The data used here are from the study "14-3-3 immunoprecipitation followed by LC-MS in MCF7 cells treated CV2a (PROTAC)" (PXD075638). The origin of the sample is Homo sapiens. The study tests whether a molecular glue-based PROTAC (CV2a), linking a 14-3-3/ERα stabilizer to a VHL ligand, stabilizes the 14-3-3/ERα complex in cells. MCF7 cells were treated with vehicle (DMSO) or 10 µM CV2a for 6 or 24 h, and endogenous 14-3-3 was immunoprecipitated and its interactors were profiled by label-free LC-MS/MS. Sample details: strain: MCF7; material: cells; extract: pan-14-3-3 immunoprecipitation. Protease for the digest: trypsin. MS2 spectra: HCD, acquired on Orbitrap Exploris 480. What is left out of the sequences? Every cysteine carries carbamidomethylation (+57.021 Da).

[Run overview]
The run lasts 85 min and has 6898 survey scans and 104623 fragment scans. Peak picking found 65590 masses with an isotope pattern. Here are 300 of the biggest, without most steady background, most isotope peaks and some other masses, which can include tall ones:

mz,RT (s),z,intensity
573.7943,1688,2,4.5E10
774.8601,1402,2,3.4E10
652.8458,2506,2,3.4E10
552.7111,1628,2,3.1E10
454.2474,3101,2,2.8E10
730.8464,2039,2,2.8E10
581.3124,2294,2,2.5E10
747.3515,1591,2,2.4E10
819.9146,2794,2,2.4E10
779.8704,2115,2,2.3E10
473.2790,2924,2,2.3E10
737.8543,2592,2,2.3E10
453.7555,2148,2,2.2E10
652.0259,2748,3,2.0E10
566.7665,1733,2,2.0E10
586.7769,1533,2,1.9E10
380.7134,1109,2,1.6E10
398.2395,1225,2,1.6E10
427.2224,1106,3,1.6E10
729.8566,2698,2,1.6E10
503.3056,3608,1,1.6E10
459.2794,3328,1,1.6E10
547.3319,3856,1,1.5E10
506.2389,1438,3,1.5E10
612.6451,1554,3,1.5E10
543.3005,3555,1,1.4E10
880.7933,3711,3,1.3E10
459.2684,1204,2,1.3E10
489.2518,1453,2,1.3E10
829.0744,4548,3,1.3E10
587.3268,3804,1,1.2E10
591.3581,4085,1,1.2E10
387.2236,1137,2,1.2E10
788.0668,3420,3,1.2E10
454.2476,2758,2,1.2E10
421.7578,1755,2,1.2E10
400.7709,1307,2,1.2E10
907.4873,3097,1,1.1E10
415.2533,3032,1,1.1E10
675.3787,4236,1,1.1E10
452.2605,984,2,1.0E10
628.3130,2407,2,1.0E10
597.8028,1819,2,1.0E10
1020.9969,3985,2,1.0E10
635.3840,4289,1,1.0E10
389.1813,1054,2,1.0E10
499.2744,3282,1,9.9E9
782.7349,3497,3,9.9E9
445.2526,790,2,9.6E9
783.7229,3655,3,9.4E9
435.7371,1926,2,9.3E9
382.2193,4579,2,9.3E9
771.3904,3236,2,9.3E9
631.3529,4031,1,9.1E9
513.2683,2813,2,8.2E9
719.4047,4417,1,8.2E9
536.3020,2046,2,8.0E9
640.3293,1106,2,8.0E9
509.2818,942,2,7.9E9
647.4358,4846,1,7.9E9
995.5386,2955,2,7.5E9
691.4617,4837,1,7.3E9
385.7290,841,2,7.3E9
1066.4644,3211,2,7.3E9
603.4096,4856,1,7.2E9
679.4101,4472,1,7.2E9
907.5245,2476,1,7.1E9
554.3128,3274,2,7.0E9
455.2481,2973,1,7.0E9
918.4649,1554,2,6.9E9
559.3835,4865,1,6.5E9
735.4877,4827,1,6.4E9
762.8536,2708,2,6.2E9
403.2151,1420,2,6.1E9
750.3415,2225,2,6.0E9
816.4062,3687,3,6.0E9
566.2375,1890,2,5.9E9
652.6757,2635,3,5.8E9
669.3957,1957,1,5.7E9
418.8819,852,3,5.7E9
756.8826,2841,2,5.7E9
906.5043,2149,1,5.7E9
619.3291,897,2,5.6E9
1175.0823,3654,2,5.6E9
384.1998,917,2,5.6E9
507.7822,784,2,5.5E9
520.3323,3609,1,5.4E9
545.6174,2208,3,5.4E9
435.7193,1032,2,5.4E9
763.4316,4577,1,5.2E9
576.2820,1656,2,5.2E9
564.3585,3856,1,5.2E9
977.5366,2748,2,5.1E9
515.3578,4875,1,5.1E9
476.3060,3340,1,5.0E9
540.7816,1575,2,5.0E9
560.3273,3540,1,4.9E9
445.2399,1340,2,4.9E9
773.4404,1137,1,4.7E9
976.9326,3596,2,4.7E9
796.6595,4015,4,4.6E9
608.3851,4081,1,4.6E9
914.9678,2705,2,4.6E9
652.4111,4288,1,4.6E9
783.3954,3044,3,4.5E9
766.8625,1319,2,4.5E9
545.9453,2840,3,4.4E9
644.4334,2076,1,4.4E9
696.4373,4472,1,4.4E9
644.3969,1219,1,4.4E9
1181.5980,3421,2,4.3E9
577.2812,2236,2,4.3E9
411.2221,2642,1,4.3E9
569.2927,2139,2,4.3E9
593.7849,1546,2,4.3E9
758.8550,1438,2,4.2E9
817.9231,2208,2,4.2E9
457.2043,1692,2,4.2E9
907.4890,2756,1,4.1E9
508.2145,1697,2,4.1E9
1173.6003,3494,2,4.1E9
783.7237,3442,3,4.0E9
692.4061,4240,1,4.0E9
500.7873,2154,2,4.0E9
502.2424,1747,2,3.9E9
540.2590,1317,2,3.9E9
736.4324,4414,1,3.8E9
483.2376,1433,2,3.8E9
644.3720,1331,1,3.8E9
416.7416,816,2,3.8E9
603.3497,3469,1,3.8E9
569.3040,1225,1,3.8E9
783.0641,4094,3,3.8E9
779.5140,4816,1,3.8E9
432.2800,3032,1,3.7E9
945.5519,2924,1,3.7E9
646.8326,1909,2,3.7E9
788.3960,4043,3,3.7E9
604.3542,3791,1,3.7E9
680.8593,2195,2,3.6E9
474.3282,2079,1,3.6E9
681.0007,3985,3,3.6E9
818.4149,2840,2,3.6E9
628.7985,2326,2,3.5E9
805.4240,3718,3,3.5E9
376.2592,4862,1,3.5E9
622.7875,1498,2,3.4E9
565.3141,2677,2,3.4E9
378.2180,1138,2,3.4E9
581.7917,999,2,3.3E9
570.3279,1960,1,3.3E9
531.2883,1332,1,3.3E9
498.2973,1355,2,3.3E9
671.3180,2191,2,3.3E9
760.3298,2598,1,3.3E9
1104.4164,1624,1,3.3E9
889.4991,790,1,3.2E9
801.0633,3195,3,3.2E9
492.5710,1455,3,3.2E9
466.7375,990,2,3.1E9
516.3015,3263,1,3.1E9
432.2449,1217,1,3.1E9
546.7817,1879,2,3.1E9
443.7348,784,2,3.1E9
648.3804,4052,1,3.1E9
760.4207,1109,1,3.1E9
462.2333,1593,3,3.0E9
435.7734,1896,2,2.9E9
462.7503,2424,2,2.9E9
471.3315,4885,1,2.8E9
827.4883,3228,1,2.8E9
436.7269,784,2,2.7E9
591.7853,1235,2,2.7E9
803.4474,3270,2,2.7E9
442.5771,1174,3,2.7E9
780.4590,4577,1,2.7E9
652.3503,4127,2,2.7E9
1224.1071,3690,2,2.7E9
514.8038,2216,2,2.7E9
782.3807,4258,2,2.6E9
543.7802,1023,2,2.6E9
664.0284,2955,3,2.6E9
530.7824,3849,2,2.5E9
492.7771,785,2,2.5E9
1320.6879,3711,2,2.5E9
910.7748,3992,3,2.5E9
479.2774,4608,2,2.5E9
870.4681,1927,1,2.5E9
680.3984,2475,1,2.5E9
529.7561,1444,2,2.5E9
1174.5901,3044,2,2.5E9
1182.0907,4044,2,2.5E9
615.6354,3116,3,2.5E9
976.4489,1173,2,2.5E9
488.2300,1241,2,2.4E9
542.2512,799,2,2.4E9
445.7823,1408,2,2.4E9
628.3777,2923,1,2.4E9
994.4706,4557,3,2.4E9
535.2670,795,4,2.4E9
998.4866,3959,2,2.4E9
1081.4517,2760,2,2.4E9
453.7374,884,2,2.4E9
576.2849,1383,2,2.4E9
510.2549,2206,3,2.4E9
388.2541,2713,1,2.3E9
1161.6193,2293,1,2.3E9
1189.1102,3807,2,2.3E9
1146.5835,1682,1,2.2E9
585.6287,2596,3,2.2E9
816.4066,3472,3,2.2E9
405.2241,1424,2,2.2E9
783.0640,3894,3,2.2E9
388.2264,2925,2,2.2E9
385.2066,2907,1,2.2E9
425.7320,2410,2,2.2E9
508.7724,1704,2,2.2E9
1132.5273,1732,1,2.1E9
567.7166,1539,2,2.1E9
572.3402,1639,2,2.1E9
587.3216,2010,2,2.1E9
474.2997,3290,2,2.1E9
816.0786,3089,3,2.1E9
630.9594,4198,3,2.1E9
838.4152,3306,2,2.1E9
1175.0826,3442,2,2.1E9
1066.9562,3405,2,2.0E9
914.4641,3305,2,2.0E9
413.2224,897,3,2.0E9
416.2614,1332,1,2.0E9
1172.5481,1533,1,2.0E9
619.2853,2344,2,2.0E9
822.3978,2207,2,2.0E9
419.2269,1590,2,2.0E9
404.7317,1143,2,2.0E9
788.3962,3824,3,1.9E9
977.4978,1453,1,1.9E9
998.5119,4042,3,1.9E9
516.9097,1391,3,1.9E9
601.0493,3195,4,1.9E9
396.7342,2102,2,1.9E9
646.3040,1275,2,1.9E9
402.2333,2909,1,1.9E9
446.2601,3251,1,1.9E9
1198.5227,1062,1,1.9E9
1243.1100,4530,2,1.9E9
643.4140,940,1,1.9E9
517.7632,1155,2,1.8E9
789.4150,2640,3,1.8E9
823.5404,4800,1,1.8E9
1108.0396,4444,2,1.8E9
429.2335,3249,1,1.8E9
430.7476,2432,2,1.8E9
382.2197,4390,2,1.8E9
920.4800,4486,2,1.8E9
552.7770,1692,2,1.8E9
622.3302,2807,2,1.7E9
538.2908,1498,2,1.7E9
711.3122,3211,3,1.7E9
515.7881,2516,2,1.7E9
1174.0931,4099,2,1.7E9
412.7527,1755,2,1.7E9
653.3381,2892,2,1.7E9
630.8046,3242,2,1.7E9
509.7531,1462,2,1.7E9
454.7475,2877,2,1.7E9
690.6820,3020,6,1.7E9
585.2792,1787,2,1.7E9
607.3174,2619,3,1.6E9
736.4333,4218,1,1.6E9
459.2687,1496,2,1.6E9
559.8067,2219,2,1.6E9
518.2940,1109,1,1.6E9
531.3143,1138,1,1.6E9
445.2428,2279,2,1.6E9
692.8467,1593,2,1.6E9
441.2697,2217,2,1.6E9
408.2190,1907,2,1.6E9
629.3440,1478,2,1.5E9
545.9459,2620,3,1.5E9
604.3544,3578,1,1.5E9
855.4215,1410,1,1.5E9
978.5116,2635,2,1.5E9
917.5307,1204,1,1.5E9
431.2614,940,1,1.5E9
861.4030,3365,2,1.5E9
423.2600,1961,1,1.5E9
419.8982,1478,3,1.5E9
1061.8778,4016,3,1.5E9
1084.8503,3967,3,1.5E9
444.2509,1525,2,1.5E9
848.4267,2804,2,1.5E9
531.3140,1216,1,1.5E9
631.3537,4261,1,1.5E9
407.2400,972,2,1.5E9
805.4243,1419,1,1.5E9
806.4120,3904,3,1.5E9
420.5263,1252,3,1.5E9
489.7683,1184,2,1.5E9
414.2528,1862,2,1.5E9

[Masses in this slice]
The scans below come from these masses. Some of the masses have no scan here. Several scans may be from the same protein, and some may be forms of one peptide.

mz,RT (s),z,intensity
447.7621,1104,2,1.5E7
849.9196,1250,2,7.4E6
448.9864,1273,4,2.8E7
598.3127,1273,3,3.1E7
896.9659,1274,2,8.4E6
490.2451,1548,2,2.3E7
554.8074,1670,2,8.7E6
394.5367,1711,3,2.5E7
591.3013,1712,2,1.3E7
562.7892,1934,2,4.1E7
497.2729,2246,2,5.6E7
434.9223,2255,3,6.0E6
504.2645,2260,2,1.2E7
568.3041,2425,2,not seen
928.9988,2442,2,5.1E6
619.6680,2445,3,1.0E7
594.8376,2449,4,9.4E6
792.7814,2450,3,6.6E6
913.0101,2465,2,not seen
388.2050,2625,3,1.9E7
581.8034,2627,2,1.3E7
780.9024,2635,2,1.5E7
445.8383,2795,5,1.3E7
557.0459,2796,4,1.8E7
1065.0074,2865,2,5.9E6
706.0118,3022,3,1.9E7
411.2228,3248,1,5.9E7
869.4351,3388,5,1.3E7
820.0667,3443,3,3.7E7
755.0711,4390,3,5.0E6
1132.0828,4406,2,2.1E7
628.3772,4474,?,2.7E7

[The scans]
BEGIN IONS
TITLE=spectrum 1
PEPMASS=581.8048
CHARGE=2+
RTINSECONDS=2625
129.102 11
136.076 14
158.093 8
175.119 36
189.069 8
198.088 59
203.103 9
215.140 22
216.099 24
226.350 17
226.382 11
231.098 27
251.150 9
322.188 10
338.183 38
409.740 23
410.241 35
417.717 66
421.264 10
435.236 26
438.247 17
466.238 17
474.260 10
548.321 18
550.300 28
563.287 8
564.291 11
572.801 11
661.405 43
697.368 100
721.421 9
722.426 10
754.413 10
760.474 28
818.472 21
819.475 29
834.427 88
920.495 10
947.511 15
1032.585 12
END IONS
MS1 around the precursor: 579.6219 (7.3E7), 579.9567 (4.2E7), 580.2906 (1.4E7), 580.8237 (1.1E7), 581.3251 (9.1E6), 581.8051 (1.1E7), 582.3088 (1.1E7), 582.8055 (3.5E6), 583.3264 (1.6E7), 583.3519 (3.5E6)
Likeliest peptide: GSALHFEVFR
ID confidence: 99%
Peak labels:
158.093 y1-NH3
175.119 y1
198.088 b3-H2O
216.099 b3
251.150 int LH
322.188 y2
417.717 y6^2
438.247 a5
466.238 b5
474.260 y7^2
550.300 y4
572.801 precursor-H2O^2
697.368 y5
834.427 y6
947.511 y7

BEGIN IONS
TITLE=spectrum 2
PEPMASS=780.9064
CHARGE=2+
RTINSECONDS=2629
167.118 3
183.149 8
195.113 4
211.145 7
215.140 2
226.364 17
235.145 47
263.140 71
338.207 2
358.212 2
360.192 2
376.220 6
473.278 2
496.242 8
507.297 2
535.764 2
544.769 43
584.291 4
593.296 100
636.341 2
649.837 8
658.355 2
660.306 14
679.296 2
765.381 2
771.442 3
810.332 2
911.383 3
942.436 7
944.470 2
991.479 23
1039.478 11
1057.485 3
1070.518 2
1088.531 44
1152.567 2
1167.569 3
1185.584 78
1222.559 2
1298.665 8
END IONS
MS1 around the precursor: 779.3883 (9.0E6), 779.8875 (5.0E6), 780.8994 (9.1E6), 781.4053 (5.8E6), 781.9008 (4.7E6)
Likeliest peptide: YVLPPPEEEMTKK
ID confidence: 99%
Peak labels:
167.118 int PP-CO
183.149 int LP-CO
195.113 int PP
211.145 int LP
235.145 a2
263.140 b2
358.212 b3-H2O
376.220 b3
473.278 b4
496.242 y8^2
507.297 y4
535.764 y9-H2O^2
544.769 y9^2
584.291 y10-H2O^2
593.296 y10^2
636.341 y5
649.837 y11^2
679.296 int PPPEEE
765.381 y6
991.479 y8
1070.518 y9-H2O
1088.531 y9
1167.569 y10-H2O
1185.584 y10
1298.665 y11

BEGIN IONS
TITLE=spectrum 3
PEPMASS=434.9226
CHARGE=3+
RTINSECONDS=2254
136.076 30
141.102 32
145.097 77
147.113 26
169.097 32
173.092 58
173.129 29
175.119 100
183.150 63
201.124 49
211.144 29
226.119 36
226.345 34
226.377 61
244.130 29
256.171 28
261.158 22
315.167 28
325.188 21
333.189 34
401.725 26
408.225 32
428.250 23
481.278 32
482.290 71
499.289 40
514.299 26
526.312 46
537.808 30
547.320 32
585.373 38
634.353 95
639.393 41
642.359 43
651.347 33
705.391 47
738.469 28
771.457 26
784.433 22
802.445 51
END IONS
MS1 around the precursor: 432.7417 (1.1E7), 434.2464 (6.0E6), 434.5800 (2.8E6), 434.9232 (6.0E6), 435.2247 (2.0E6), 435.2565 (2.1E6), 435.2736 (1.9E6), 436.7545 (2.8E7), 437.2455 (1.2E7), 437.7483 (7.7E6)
Likeliest peptide: PLEPQVLHTLR
ID confidence: 99%
Peak labels:
175.119 y1
183.150 a2
211.144 b2
325.188 int PQV
482.290 y8^2
526.312 y4
537.808 y9-H2O^2
639.393 y5
738.469 y6

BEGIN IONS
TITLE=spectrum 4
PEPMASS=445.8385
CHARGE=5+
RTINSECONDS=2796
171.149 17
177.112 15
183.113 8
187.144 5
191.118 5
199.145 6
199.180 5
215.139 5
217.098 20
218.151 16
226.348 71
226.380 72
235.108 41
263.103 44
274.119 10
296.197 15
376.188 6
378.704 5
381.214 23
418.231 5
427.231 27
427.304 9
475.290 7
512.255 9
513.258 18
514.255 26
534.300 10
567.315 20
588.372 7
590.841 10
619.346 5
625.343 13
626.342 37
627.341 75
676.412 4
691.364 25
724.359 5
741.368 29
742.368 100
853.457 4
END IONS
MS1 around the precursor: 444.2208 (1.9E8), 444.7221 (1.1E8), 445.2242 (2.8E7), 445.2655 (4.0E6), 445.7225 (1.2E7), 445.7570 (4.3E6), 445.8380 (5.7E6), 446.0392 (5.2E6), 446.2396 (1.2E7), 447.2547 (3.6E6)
Likeliest peptide: GNMGVSSGLELLTLPHGHHLR
ID confidence: 90%
Peak labels:
378.704 y6^2
427.231 y7^2
534.300 y9^2
590.841 y10^2
619.346 y5
853.457 y7

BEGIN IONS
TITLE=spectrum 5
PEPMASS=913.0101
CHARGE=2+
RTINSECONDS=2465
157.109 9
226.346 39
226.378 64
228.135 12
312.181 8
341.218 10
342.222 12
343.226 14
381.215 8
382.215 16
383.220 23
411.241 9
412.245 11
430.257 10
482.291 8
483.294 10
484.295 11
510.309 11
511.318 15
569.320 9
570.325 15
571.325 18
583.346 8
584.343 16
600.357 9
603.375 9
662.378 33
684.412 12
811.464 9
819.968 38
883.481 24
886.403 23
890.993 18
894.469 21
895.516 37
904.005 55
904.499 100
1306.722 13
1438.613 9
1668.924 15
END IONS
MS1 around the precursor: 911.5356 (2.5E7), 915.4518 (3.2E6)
Likeliest peptide: RPLSQATGAVVSRPVTW
ID confidence: 60%
Peak labels:
228.135 int GAV
662.378 b13^2
904.005 precursor-H2O^2
904.499 precursor-NH3^2
1306.722 b13-NH3
1668.924 y16

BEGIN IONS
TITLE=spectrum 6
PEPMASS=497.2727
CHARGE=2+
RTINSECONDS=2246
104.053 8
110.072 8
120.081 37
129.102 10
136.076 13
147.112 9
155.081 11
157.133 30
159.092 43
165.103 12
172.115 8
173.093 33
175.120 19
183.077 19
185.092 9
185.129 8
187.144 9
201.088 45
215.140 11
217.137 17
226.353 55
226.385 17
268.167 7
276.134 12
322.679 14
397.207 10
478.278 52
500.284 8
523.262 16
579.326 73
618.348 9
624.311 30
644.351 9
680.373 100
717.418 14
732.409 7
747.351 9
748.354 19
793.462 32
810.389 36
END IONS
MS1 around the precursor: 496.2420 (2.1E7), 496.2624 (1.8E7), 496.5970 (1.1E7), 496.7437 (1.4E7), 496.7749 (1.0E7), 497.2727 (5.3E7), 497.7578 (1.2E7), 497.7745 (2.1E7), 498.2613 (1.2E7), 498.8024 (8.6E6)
Likeliest peptide: EALTTGFVR
ID confidence: 99%
Peak labels:
120.081 imm F
157.133 int AL-CO
173.093 a2
175.120 y1
183.077 b2-H2O
185.129 int AL
187.144 int LT-CO
201.088 b2
215.140 int LT
397.207 b4-H2O
478.278 y4
579.326 y5
680.373 y6
793.462 y7

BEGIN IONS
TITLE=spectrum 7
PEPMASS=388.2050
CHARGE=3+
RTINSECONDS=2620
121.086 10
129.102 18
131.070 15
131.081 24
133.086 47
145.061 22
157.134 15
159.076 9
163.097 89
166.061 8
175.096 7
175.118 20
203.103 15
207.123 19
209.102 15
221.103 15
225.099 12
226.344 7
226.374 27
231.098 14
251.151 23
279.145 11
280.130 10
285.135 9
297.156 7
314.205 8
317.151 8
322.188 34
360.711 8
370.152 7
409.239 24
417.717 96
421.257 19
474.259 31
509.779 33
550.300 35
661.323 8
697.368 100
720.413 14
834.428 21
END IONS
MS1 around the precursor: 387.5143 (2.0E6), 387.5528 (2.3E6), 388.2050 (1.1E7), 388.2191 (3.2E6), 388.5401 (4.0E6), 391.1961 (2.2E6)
Same neutral mass as scan 1, at another charge and at about the same time. Shared peaks include that scan's y1, y2, y4, y5, y6, y6^2 and y7^2.
Likeliest peptide: GSALHFEVFR
ID confidence: 99%
Peak labels:
131.081 int SA-CO
145.061 b2
159.076 int SA
175.118 y1
251.151 int LH
285.135 int HF
322.188 y2
417.717 y6^2
421.257 y3
474.259 y7^2
509.779 y8^2
550.300 y4
697.368 y5
834.428 y6

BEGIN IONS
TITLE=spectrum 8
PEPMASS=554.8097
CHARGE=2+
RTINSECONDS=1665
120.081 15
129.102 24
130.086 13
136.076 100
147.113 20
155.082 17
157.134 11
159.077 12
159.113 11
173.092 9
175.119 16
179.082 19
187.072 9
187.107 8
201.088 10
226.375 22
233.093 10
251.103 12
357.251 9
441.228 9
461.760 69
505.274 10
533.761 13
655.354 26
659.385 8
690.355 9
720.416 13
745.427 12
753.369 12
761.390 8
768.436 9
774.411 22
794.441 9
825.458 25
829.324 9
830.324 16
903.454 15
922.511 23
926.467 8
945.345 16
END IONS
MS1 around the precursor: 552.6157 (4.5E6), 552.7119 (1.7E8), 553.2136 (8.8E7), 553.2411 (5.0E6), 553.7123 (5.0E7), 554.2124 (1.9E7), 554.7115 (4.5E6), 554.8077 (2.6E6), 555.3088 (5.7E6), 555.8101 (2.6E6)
Likeliest peptide: VSPGLTIHER
ID confidence: 99%
Peak labels:
159.113 a2
175.119 y1
187.107 b2
461.760 y8^2
505.274 y9^2
655.354 y5
768.436 y6
825.458 y7
922.511 y8

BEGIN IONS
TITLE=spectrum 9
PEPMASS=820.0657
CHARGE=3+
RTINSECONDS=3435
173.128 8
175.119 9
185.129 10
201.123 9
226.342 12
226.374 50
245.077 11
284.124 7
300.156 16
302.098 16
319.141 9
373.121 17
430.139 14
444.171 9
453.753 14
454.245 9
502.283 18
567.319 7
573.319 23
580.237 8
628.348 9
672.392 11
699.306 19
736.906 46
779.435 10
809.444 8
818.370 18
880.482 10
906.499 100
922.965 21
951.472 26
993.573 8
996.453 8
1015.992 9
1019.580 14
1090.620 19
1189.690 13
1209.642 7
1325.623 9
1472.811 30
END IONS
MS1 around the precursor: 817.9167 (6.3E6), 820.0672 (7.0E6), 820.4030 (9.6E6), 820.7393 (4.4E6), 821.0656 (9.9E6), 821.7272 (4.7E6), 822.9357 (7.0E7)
Likeliest peptide: ALDEGAGPCDPGEVALPHVAPMVR
ID confidence: 99%
Peak labels:
175.119 y1
185.129 b2
245.077 int DE
284.124 int PGE
300.156 b3
302.098 int DEG
373.121 int PCD
430.139 int GPCD
453.753 y8^2
502.283 y4
567.319 int PGEVAL
573.319 y5
672.392 y6
736.906 y14^2
809.444 y7
906.499 y8
922.965 y17^2
951.472 y18^2
1019.580 y9
1090.620 y10
1189.690 y11
1472.811 y14

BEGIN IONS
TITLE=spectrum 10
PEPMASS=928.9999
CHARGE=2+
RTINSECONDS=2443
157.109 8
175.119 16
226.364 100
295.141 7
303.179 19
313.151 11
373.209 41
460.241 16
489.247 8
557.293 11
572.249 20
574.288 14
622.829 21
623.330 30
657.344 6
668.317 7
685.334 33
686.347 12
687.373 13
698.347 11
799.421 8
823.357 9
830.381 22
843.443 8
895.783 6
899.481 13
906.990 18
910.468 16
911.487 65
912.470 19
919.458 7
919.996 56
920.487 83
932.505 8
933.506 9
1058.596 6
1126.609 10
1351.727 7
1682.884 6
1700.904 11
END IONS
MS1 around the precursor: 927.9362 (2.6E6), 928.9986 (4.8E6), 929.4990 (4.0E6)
Likeliest peptide: RPVTSEELLTPGAPYAR
ID confidence: 90%
Peak labels:
157.109 y1-H2O
175.119 y1
489.247 y4-NH3
912.470 b8
919.996 precursor-H2O^2
920.487 precursor-NH3^2
1058.596 y10
1126.609 b10
1351.727 b13
1682.884 b16
1700.904 y16

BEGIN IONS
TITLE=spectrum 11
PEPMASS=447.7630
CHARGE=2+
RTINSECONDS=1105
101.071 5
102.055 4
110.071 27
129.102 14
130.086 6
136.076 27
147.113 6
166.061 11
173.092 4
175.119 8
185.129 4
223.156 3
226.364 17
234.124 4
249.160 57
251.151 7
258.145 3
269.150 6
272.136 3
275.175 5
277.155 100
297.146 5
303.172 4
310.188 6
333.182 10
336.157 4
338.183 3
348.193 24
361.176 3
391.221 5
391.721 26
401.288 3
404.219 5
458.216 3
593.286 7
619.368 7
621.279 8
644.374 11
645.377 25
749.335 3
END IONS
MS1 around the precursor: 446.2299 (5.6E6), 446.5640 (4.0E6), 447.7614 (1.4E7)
Likeliest peptide: IHGADIIR
ID confidence: 90%
Peak labels:
110.071 imm H
175.119 y1
223.156 a2
251.151 b2
391.221 y7^2
401.288 y3
644.374 y6

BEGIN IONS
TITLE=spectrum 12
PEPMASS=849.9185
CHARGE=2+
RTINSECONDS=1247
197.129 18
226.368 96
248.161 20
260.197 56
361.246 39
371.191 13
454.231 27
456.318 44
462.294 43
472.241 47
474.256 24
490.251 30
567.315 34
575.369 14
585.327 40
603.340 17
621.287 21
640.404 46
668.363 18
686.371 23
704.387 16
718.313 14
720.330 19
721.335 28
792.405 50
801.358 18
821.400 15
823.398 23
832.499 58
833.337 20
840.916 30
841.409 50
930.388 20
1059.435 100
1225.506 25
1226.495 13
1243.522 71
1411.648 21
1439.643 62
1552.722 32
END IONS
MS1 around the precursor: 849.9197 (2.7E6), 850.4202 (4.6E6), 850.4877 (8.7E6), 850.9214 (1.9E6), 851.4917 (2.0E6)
Likeliest peptide: DRQQGSEEEPSPVLK
ID confidence: 98%
Peak labels:
197.129 int PV
260.197 y2
456.318 y4
640.404 y6
720.330 b13^2
792.405 y14^2
840.916 precursor-H2O^2
841.409 precursor-NH3^2
930.388 b8
1059.435 b9
1225.506 b11-H2O
1226.495 b11-NH3
1243.522 b11
1411.648 a13
1439.643 b13
1552.722 b14

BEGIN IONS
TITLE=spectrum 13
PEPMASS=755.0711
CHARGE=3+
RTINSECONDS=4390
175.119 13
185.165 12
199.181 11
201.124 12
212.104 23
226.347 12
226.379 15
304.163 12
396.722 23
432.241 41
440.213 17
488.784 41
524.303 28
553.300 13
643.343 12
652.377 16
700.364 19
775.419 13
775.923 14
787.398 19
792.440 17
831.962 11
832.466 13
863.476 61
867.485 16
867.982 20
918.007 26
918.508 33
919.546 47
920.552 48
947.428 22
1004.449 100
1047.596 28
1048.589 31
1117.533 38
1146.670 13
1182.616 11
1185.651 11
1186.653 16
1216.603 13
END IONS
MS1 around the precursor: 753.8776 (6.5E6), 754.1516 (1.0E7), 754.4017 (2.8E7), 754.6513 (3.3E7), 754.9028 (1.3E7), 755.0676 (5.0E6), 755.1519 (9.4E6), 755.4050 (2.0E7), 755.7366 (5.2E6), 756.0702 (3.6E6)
Likeliest peptide: HQTLALAGALAVLGCSGPLEER
ID confidence: 99%
Peak labels:
175.119 y1
304.163 y2
396.722 b8^2
432.241 b9^2
488.784 b10^2
524.303 b11^2
643.343 y5
700.364 y6
787.398 y7
792.440 b8
863.476 b9
947.428 y8
1004.449 y9
1047.596 b11
1117.533 y10
1146.670 b12
1216.603 y11
Further peaks fit a co-eluting peptide: NPDILVGENDLTALSYLHEPAVLHNLR, 4+, precursor 754.15. Ions: b2 212.104, b4 440.213, b5 553.300, y8 919.546, y9 1048.589, y10 1185.651

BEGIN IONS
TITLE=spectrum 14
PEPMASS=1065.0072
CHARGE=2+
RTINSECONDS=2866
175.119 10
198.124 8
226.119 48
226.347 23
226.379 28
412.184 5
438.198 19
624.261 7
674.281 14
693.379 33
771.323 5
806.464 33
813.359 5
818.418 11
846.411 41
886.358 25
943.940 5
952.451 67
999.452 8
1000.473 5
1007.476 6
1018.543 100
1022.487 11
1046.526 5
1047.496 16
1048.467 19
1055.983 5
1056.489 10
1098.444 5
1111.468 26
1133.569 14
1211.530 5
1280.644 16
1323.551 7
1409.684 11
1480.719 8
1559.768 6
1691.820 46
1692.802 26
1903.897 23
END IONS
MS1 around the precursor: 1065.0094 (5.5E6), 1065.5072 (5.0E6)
Likeliest peptide: PQPDPNAEFDPDLPGGGLHR
ID confidence: 99%
Peak labels:
175.119 y1
198.124 a2
226.119 b2
412.184 int PNAE
438.198 b4
624.261 int PDPNAE
674.281 int PNAEFD
693.379 y7
806.464 y8
846.411 y16^2
943.940 y18-NH3^2
952.451 y18^2
1007.476 y19-H2O^2
1018.543 y10
1056.489 precursor-NH3^2
1111.468 b10
1133.569 y11
1280.644 y12
1323.551 b12
1409.684 y13
1480.719 y14
1691.820 y16
1903.897 y18

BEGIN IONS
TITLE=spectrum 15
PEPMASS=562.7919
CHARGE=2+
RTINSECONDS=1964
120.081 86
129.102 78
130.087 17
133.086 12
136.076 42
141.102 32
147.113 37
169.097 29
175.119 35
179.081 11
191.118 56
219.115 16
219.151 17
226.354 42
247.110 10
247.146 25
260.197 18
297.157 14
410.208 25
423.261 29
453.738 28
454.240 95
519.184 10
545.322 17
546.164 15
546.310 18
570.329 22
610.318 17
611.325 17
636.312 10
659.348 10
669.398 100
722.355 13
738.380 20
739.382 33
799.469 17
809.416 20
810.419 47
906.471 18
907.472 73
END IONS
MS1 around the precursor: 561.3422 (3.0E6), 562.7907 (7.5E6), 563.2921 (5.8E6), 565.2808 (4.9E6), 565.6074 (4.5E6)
Likeliest peptide: AFPAQTASGFK
ID confidence: 99%
Peak labels:
120.081 imm F
129.102 y1-H2O
130.087 y1-NH3
147.113 y1
191.118 a2
219.115 b2
297.157 int PAQ
453.738 y9^2
610.318 y6
738.380 y7
809.416 y8
906.471 y9

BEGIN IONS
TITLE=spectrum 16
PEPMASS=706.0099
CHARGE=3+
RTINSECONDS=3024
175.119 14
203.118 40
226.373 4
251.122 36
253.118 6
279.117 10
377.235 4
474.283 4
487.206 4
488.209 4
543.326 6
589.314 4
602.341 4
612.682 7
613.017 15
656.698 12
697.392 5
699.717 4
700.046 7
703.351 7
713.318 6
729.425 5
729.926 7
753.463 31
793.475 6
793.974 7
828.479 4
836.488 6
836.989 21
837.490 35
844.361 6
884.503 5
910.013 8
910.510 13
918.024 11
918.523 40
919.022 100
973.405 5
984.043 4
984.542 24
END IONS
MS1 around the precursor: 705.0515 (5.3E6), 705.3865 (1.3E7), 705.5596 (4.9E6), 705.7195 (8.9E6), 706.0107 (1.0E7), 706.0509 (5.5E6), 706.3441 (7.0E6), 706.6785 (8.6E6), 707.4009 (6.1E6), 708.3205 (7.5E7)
Likeliest peptide: SREDPAGMEASTMPISALPR
ID confidence: 90%
Peak labels:
175.119 y1
377.235 y7^2
487.206 b9^2
488.209 b4
543.326 y5
713.318 b7
753.463 y7
844.361 b8
884.503 y8
973.405 b9

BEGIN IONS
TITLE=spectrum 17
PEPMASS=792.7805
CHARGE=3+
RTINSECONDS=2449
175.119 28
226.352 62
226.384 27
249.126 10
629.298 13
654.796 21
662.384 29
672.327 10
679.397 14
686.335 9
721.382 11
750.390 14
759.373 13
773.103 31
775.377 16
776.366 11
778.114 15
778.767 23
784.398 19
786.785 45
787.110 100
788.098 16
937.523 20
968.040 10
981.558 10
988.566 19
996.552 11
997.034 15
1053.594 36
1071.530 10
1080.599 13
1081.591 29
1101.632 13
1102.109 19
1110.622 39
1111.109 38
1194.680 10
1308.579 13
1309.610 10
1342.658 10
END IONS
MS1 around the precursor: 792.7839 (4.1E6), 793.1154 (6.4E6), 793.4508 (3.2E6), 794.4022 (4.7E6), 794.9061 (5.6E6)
Likeliest peptide: RPLSQATGAVVSRPVTWQGPLR
ID confidence: 90%
Peak labels:
175.119 y1
662.384 b13^2
786.785 precursor-H2O^3
787.110 precursor-NH3^3
968.040 b18^2
981.558 b10
996.552 b19^2
997.034 y19-NH3^2
1053.594 y9
1101.632 b21^2
1102.109 y21-NH3^2
1110.622 y21^2

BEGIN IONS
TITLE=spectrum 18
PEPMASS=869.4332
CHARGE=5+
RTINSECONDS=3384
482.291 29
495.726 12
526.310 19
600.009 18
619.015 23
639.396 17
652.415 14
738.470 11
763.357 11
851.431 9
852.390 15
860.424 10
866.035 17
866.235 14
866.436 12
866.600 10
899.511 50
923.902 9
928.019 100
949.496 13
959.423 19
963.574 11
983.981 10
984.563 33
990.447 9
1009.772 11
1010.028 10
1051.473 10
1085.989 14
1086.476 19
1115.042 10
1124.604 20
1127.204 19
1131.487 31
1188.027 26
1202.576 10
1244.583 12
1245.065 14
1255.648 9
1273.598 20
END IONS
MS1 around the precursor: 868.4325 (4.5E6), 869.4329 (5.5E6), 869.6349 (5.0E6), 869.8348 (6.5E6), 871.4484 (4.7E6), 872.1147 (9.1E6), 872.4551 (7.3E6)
Likeliest peptide: CFTRPQAEISFCPHDAPSCLLGPQNRPLEPQVLHTLR via the M+1 peak
ID confidence: 90%
Peak labels:
482.291 y8^2
495.726 b8^2
526.310 y4
600.009 y15^3
619.015 y16^3
639.396 y5
738.470 y6
899.511 y15^2
923.902 b15^2
928.019 y16^2
959.423 b16^2
963.574 y8
984.563 y17^2
990.447 b8
1051.473 b18^2
1127.204 b29^3
1131.487 b19^2
1188.027 b20^2
1244.583 b21^2

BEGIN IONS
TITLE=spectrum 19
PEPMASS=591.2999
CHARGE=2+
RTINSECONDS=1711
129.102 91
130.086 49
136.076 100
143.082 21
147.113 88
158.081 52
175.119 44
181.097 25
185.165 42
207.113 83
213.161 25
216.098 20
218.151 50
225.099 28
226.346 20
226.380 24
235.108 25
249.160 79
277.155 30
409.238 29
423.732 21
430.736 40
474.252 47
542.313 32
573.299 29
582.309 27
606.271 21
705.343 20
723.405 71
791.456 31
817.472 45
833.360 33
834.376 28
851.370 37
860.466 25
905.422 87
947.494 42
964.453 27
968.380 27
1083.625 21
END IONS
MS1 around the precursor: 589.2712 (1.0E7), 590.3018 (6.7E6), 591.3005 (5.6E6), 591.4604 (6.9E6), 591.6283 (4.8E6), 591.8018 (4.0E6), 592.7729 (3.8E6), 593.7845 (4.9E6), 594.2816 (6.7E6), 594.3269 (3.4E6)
Likeliest peptide: SFSHSFSALAK
ID confidence: 99%
Peak labels:
129.102 y1-H2O
130.086 y1-NH3
147.113 y1
207.113 a2
218.151 y2
235.108 b2
430.736 y8^2
474.252 y9^2
723.405 y7
833.360 b8-H2O
851.370 b8
860.466 y8
947.494 y9
964.453 b9

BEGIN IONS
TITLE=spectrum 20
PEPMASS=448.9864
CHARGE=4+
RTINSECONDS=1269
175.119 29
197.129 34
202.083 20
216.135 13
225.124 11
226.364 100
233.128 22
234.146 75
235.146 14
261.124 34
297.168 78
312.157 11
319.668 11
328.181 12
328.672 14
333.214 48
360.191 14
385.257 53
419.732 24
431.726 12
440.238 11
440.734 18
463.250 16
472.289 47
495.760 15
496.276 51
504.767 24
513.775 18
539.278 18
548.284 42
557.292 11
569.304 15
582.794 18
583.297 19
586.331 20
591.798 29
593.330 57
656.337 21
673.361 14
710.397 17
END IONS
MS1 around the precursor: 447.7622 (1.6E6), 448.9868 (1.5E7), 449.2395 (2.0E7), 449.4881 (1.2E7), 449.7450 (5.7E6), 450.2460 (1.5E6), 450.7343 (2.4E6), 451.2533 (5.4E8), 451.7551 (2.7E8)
Likeliest peptide: KPSLFHQSTSSPYVSK
ID confidence: 99%
Peak labels:
216.135 y2-H2O
233.128 int PY-CO
234.146 y2
261.124 int PY
297.168 y5^2
333.214 y3
360.191 int PYV
419.732 b7^2
463.250 b8^2
496.276 y4
504.767 b9-H2O^2
513.775 b9^2
548.284 b10-H2O^2
557.292 b10^2
591.798 b11-H2O^2
593.330 y5
710.397 b6

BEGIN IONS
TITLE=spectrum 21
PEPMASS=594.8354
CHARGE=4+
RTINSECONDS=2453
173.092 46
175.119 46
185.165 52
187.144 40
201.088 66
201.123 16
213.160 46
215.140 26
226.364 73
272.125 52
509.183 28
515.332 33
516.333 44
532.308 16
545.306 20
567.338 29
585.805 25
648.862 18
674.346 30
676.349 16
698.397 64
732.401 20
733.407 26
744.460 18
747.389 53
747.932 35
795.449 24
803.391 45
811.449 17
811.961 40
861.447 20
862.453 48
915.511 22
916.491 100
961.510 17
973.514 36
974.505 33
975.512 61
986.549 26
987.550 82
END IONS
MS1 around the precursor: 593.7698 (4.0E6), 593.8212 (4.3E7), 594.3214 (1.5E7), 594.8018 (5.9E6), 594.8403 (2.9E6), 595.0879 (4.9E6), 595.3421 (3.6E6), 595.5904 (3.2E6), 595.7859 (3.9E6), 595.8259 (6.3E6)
Likeliest peptide: RPLSQATGAVVSRPVTWQGPLR
ID confidence: 90%
Peak labels:
175.119 y1
648.862 y11^2
698.397 y12^2
747.932 y13^2
811.449 b8
811.961 y15^2

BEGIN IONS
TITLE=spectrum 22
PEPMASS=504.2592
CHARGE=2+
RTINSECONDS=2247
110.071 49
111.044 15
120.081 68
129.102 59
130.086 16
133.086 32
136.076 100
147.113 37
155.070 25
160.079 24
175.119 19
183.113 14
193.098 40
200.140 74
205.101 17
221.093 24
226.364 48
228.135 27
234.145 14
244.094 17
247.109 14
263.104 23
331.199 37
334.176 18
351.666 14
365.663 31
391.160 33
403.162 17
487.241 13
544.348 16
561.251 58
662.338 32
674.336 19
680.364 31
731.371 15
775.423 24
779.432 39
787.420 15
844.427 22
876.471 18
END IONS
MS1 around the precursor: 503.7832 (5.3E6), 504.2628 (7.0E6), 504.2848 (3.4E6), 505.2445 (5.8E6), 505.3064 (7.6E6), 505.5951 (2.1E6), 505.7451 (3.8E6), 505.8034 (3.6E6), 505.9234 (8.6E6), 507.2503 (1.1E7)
Likeliest peptide: GYLLPDDSK
ID confidence: 90%
Peak labels:
129.102 y1-H2O
130.086 y1-NH3
136.076 imm Y
147.113 y1
193.098 a2
221.093 b2
234.145 y2
334.176 b3
561.251 y5
674.336 y6
787.420 y7

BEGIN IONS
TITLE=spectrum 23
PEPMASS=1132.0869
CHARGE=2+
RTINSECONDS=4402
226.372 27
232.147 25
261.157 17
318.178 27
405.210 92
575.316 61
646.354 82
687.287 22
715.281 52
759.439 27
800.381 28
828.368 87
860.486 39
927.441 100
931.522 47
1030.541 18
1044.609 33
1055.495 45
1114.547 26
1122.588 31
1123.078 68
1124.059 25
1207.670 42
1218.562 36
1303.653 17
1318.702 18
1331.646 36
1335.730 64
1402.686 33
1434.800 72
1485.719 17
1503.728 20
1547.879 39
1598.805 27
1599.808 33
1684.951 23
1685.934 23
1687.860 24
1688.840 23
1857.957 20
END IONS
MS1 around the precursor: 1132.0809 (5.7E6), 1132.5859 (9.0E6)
Likeliest peptide: TTSCQHLVQYLATIAGISGNK via the M+1 peak
ID confidence: 90%
Peak labels:
261.157 y2
318.178 y3
405.210 y4
575.316 y6
646.354 y7
687.287 a6
715.281 b6
759.439 y8
828.368 b7
860.486 y9
927.441 b8
931.522 y10
1030.541 y19^2
1044.609 y11
1055.495 b9
1122.588 precursor-H2O^2
1123.078 precursor-NH3^2
1207.670 y12
1218.562 b10
1303.653 a11
1318.702 y13-NH3
1331.646 b11
1335.730 y13
1402.686 b12
1434.800 y14
1485.719 b13-H2O
1503.728 b13
1547.879 y15
1598.805 b14-H2O
1599.808 b14-H2O+i
1684.951 y16
1687.860 b15
1857.957 b17

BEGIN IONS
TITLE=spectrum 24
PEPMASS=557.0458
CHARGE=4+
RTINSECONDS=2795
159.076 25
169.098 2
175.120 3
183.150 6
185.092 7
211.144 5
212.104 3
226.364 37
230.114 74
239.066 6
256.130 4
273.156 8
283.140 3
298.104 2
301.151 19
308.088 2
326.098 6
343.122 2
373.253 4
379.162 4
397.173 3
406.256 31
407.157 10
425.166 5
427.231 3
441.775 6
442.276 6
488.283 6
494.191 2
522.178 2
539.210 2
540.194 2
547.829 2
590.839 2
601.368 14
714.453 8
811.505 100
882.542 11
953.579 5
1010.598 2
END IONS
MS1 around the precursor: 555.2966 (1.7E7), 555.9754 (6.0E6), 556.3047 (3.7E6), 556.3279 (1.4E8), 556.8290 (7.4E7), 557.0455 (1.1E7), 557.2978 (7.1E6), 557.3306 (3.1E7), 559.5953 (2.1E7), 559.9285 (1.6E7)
Likeliest peptide: GNMGVSSGLELLTLPHGHHLR
ID confidence: 60%
Peak labels:
175.120 y1
273.156 y4-NH3^2
427.231 y7^2
590.839 y10^2
Further peaks fit a co-eluting peptide: TGAAPIIDVVR, 2+, precursor 556.33. Ions: b2 159.076, b3 230.114, b4 301.151, y3 373.253, y4 488.283, y5 601.368, y6 714.453, y7 811.505, y8 882.542, y9 953.579, y10 1010.598

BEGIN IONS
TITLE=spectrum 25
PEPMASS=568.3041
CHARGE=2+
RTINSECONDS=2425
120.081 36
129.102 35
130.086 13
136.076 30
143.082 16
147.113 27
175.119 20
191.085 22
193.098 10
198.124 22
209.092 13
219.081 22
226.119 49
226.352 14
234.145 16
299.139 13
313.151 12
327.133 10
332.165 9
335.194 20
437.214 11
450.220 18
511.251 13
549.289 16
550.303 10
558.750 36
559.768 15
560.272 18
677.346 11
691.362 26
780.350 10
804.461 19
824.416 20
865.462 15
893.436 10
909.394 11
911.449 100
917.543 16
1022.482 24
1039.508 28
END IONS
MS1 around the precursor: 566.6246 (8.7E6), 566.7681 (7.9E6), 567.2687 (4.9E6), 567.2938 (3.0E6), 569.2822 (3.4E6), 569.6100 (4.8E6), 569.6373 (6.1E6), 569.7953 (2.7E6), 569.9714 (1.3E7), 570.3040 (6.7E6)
Likeliest peptide: SMLLSSEQLK
ID confidence: 90%
Peak labels:
129.102 y1-H2O
130.086 y1-NH3
147.113 y1
191.085 a2
219.081 b2
332.165 b3
691.362 y6
804.461 y7
917.543 y8
Further peaks fit a co-eluting peptide: QPEDDLFDR, 2+, precursor 567.76. Ions: y1 175.119, b2 226.119, y3 437.214, y4 550.303, y6 780.350, y7 909.394

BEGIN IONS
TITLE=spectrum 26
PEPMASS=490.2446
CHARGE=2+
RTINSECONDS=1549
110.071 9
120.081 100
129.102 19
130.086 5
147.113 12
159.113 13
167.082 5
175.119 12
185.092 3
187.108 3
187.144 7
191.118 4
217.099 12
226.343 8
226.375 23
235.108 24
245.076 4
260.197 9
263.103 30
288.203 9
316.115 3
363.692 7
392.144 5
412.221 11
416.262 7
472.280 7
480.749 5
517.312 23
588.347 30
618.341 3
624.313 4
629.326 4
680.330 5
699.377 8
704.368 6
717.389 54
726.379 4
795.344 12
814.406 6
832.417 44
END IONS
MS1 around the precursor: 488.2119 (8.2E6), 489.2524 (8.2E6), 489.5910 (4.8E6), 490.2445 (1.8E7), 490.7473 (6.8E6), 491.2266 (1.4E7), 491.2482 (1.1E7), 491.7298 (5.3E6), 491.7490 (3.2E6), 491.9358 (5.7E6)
Likeliest peptide: FDEATQLR
ID confidence: 99%
Peak labels:
120.081 imm F
175.119 y1
235.108 a2
245.076 int DE
263.103 b2
288.203 y2
316.115 int DEA
392.144 b3
416.262 y3
517.312 y4
588.347 y5
699.377 y6-H2O
717.389 y6
814.406 y7-H2O
832.417 y7

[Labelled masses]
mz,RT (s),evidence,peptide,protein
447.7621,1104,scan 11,IHGADIIR,SYTL2
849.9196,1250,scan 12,DRQQGSEEEPSPVLK,SYTL2
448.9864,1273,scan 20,KPSLFHQSTSSPYVSK,SYTL2
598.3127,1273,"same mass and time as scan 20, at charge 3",KPSLFHQSTSSPYVSK,SYTL2
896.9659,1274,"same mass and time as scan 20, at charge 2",KPSLFHQSTSSPYVSK,SYTL2
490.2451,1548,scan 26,FDEATQLR,PFKL
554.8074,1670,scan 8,VSPGLTIHER,SYTL2
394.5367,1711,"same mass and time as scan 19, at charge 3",SFSHSFSALAK,NCBP1
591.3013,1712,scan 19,SFSHSFSALAK,NCBP1
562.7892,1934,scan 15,AFPAQTASGFK,BAIAP2
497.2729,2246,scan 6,EALTTGFVR,SH2D3A
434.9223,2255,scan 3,PLEPQVLHTLR,SH2D3A
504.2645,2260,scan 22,GYLLPDDSK,SYTL5
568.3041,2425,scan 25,SMLLSSEQLK,PIK3CA
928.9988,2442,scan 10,RPVTSEELLTPGAPYAR,DEPTOR
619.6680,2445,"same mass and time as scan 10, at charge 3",RPVTSEELLTPGAPYAR,DEPTOR
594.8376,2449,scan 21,RPLSQATGAVVSRPVTWQGPLR,SH2D3A
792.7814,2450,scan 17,RPLSQATGAVVSRPVTWQGPLR,SH2D3A
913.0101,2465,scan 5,RPLSQATGAVVSRPVTW (uncertain),"SH2D3A, if the peptide is right"
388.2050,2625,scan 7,GSALHFEVFR,SH2D3A
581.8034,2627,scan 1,GSALHFEVFR,SH2D3A
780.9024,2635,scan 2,YVLPPPEEEMTKK,-
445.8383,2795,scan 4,GNMGVSSGLELLTLPHGHHLR,SH2D3A
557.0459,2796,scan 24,GNMGVSSGLELLTLPHGHHLR (uncertain),"SH2D3A, if the peptide is right"
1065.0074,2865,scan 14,PQPDPNAEFDPDLPGGGLHR,ZNF593
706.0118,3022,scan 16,SREDPAGMEASTMPISALPR,SH2D3A
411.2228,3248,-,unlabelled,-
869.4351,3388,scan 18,CFTRPQAEISFCPHDAPSCLLGPQNRPLEPQVLHTLR via the M+1 peak,SH2D3A
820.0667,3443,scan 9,ALDEGAGPCDPGEVALPHVAPMVR,SH2D3A
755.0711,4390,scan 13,HQTLALAGALAVLGCSGPLEER,SH2D3A
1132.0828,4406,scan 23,TTSCQHLVQYLATIAGISGNK via the M+1 peak,MYO18A
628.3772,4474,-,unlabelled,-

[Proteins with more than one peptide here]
- Scans 1, 3, 4, 6, 7, 9, 13, 16, 17, 18 and 21: 9 peptides of SH2 domain-containing protein 3A (SH2D3A, Q9BRG2). These scans cover residues 55-64, 100-121, 158-177, 270-306, 340-360, 367-388, 456-479 and 533-541 of its 576 residues. Scans 5 and 24 may belong here too.
- Scans 8, 11, 12 and 20: 4 peptides of Synaptotagmin-like protein 2 (SYTL2, Q9HCH5). These scans cover residues 66-73, 300-309, 388-403 and 483-497 of its 934 residues.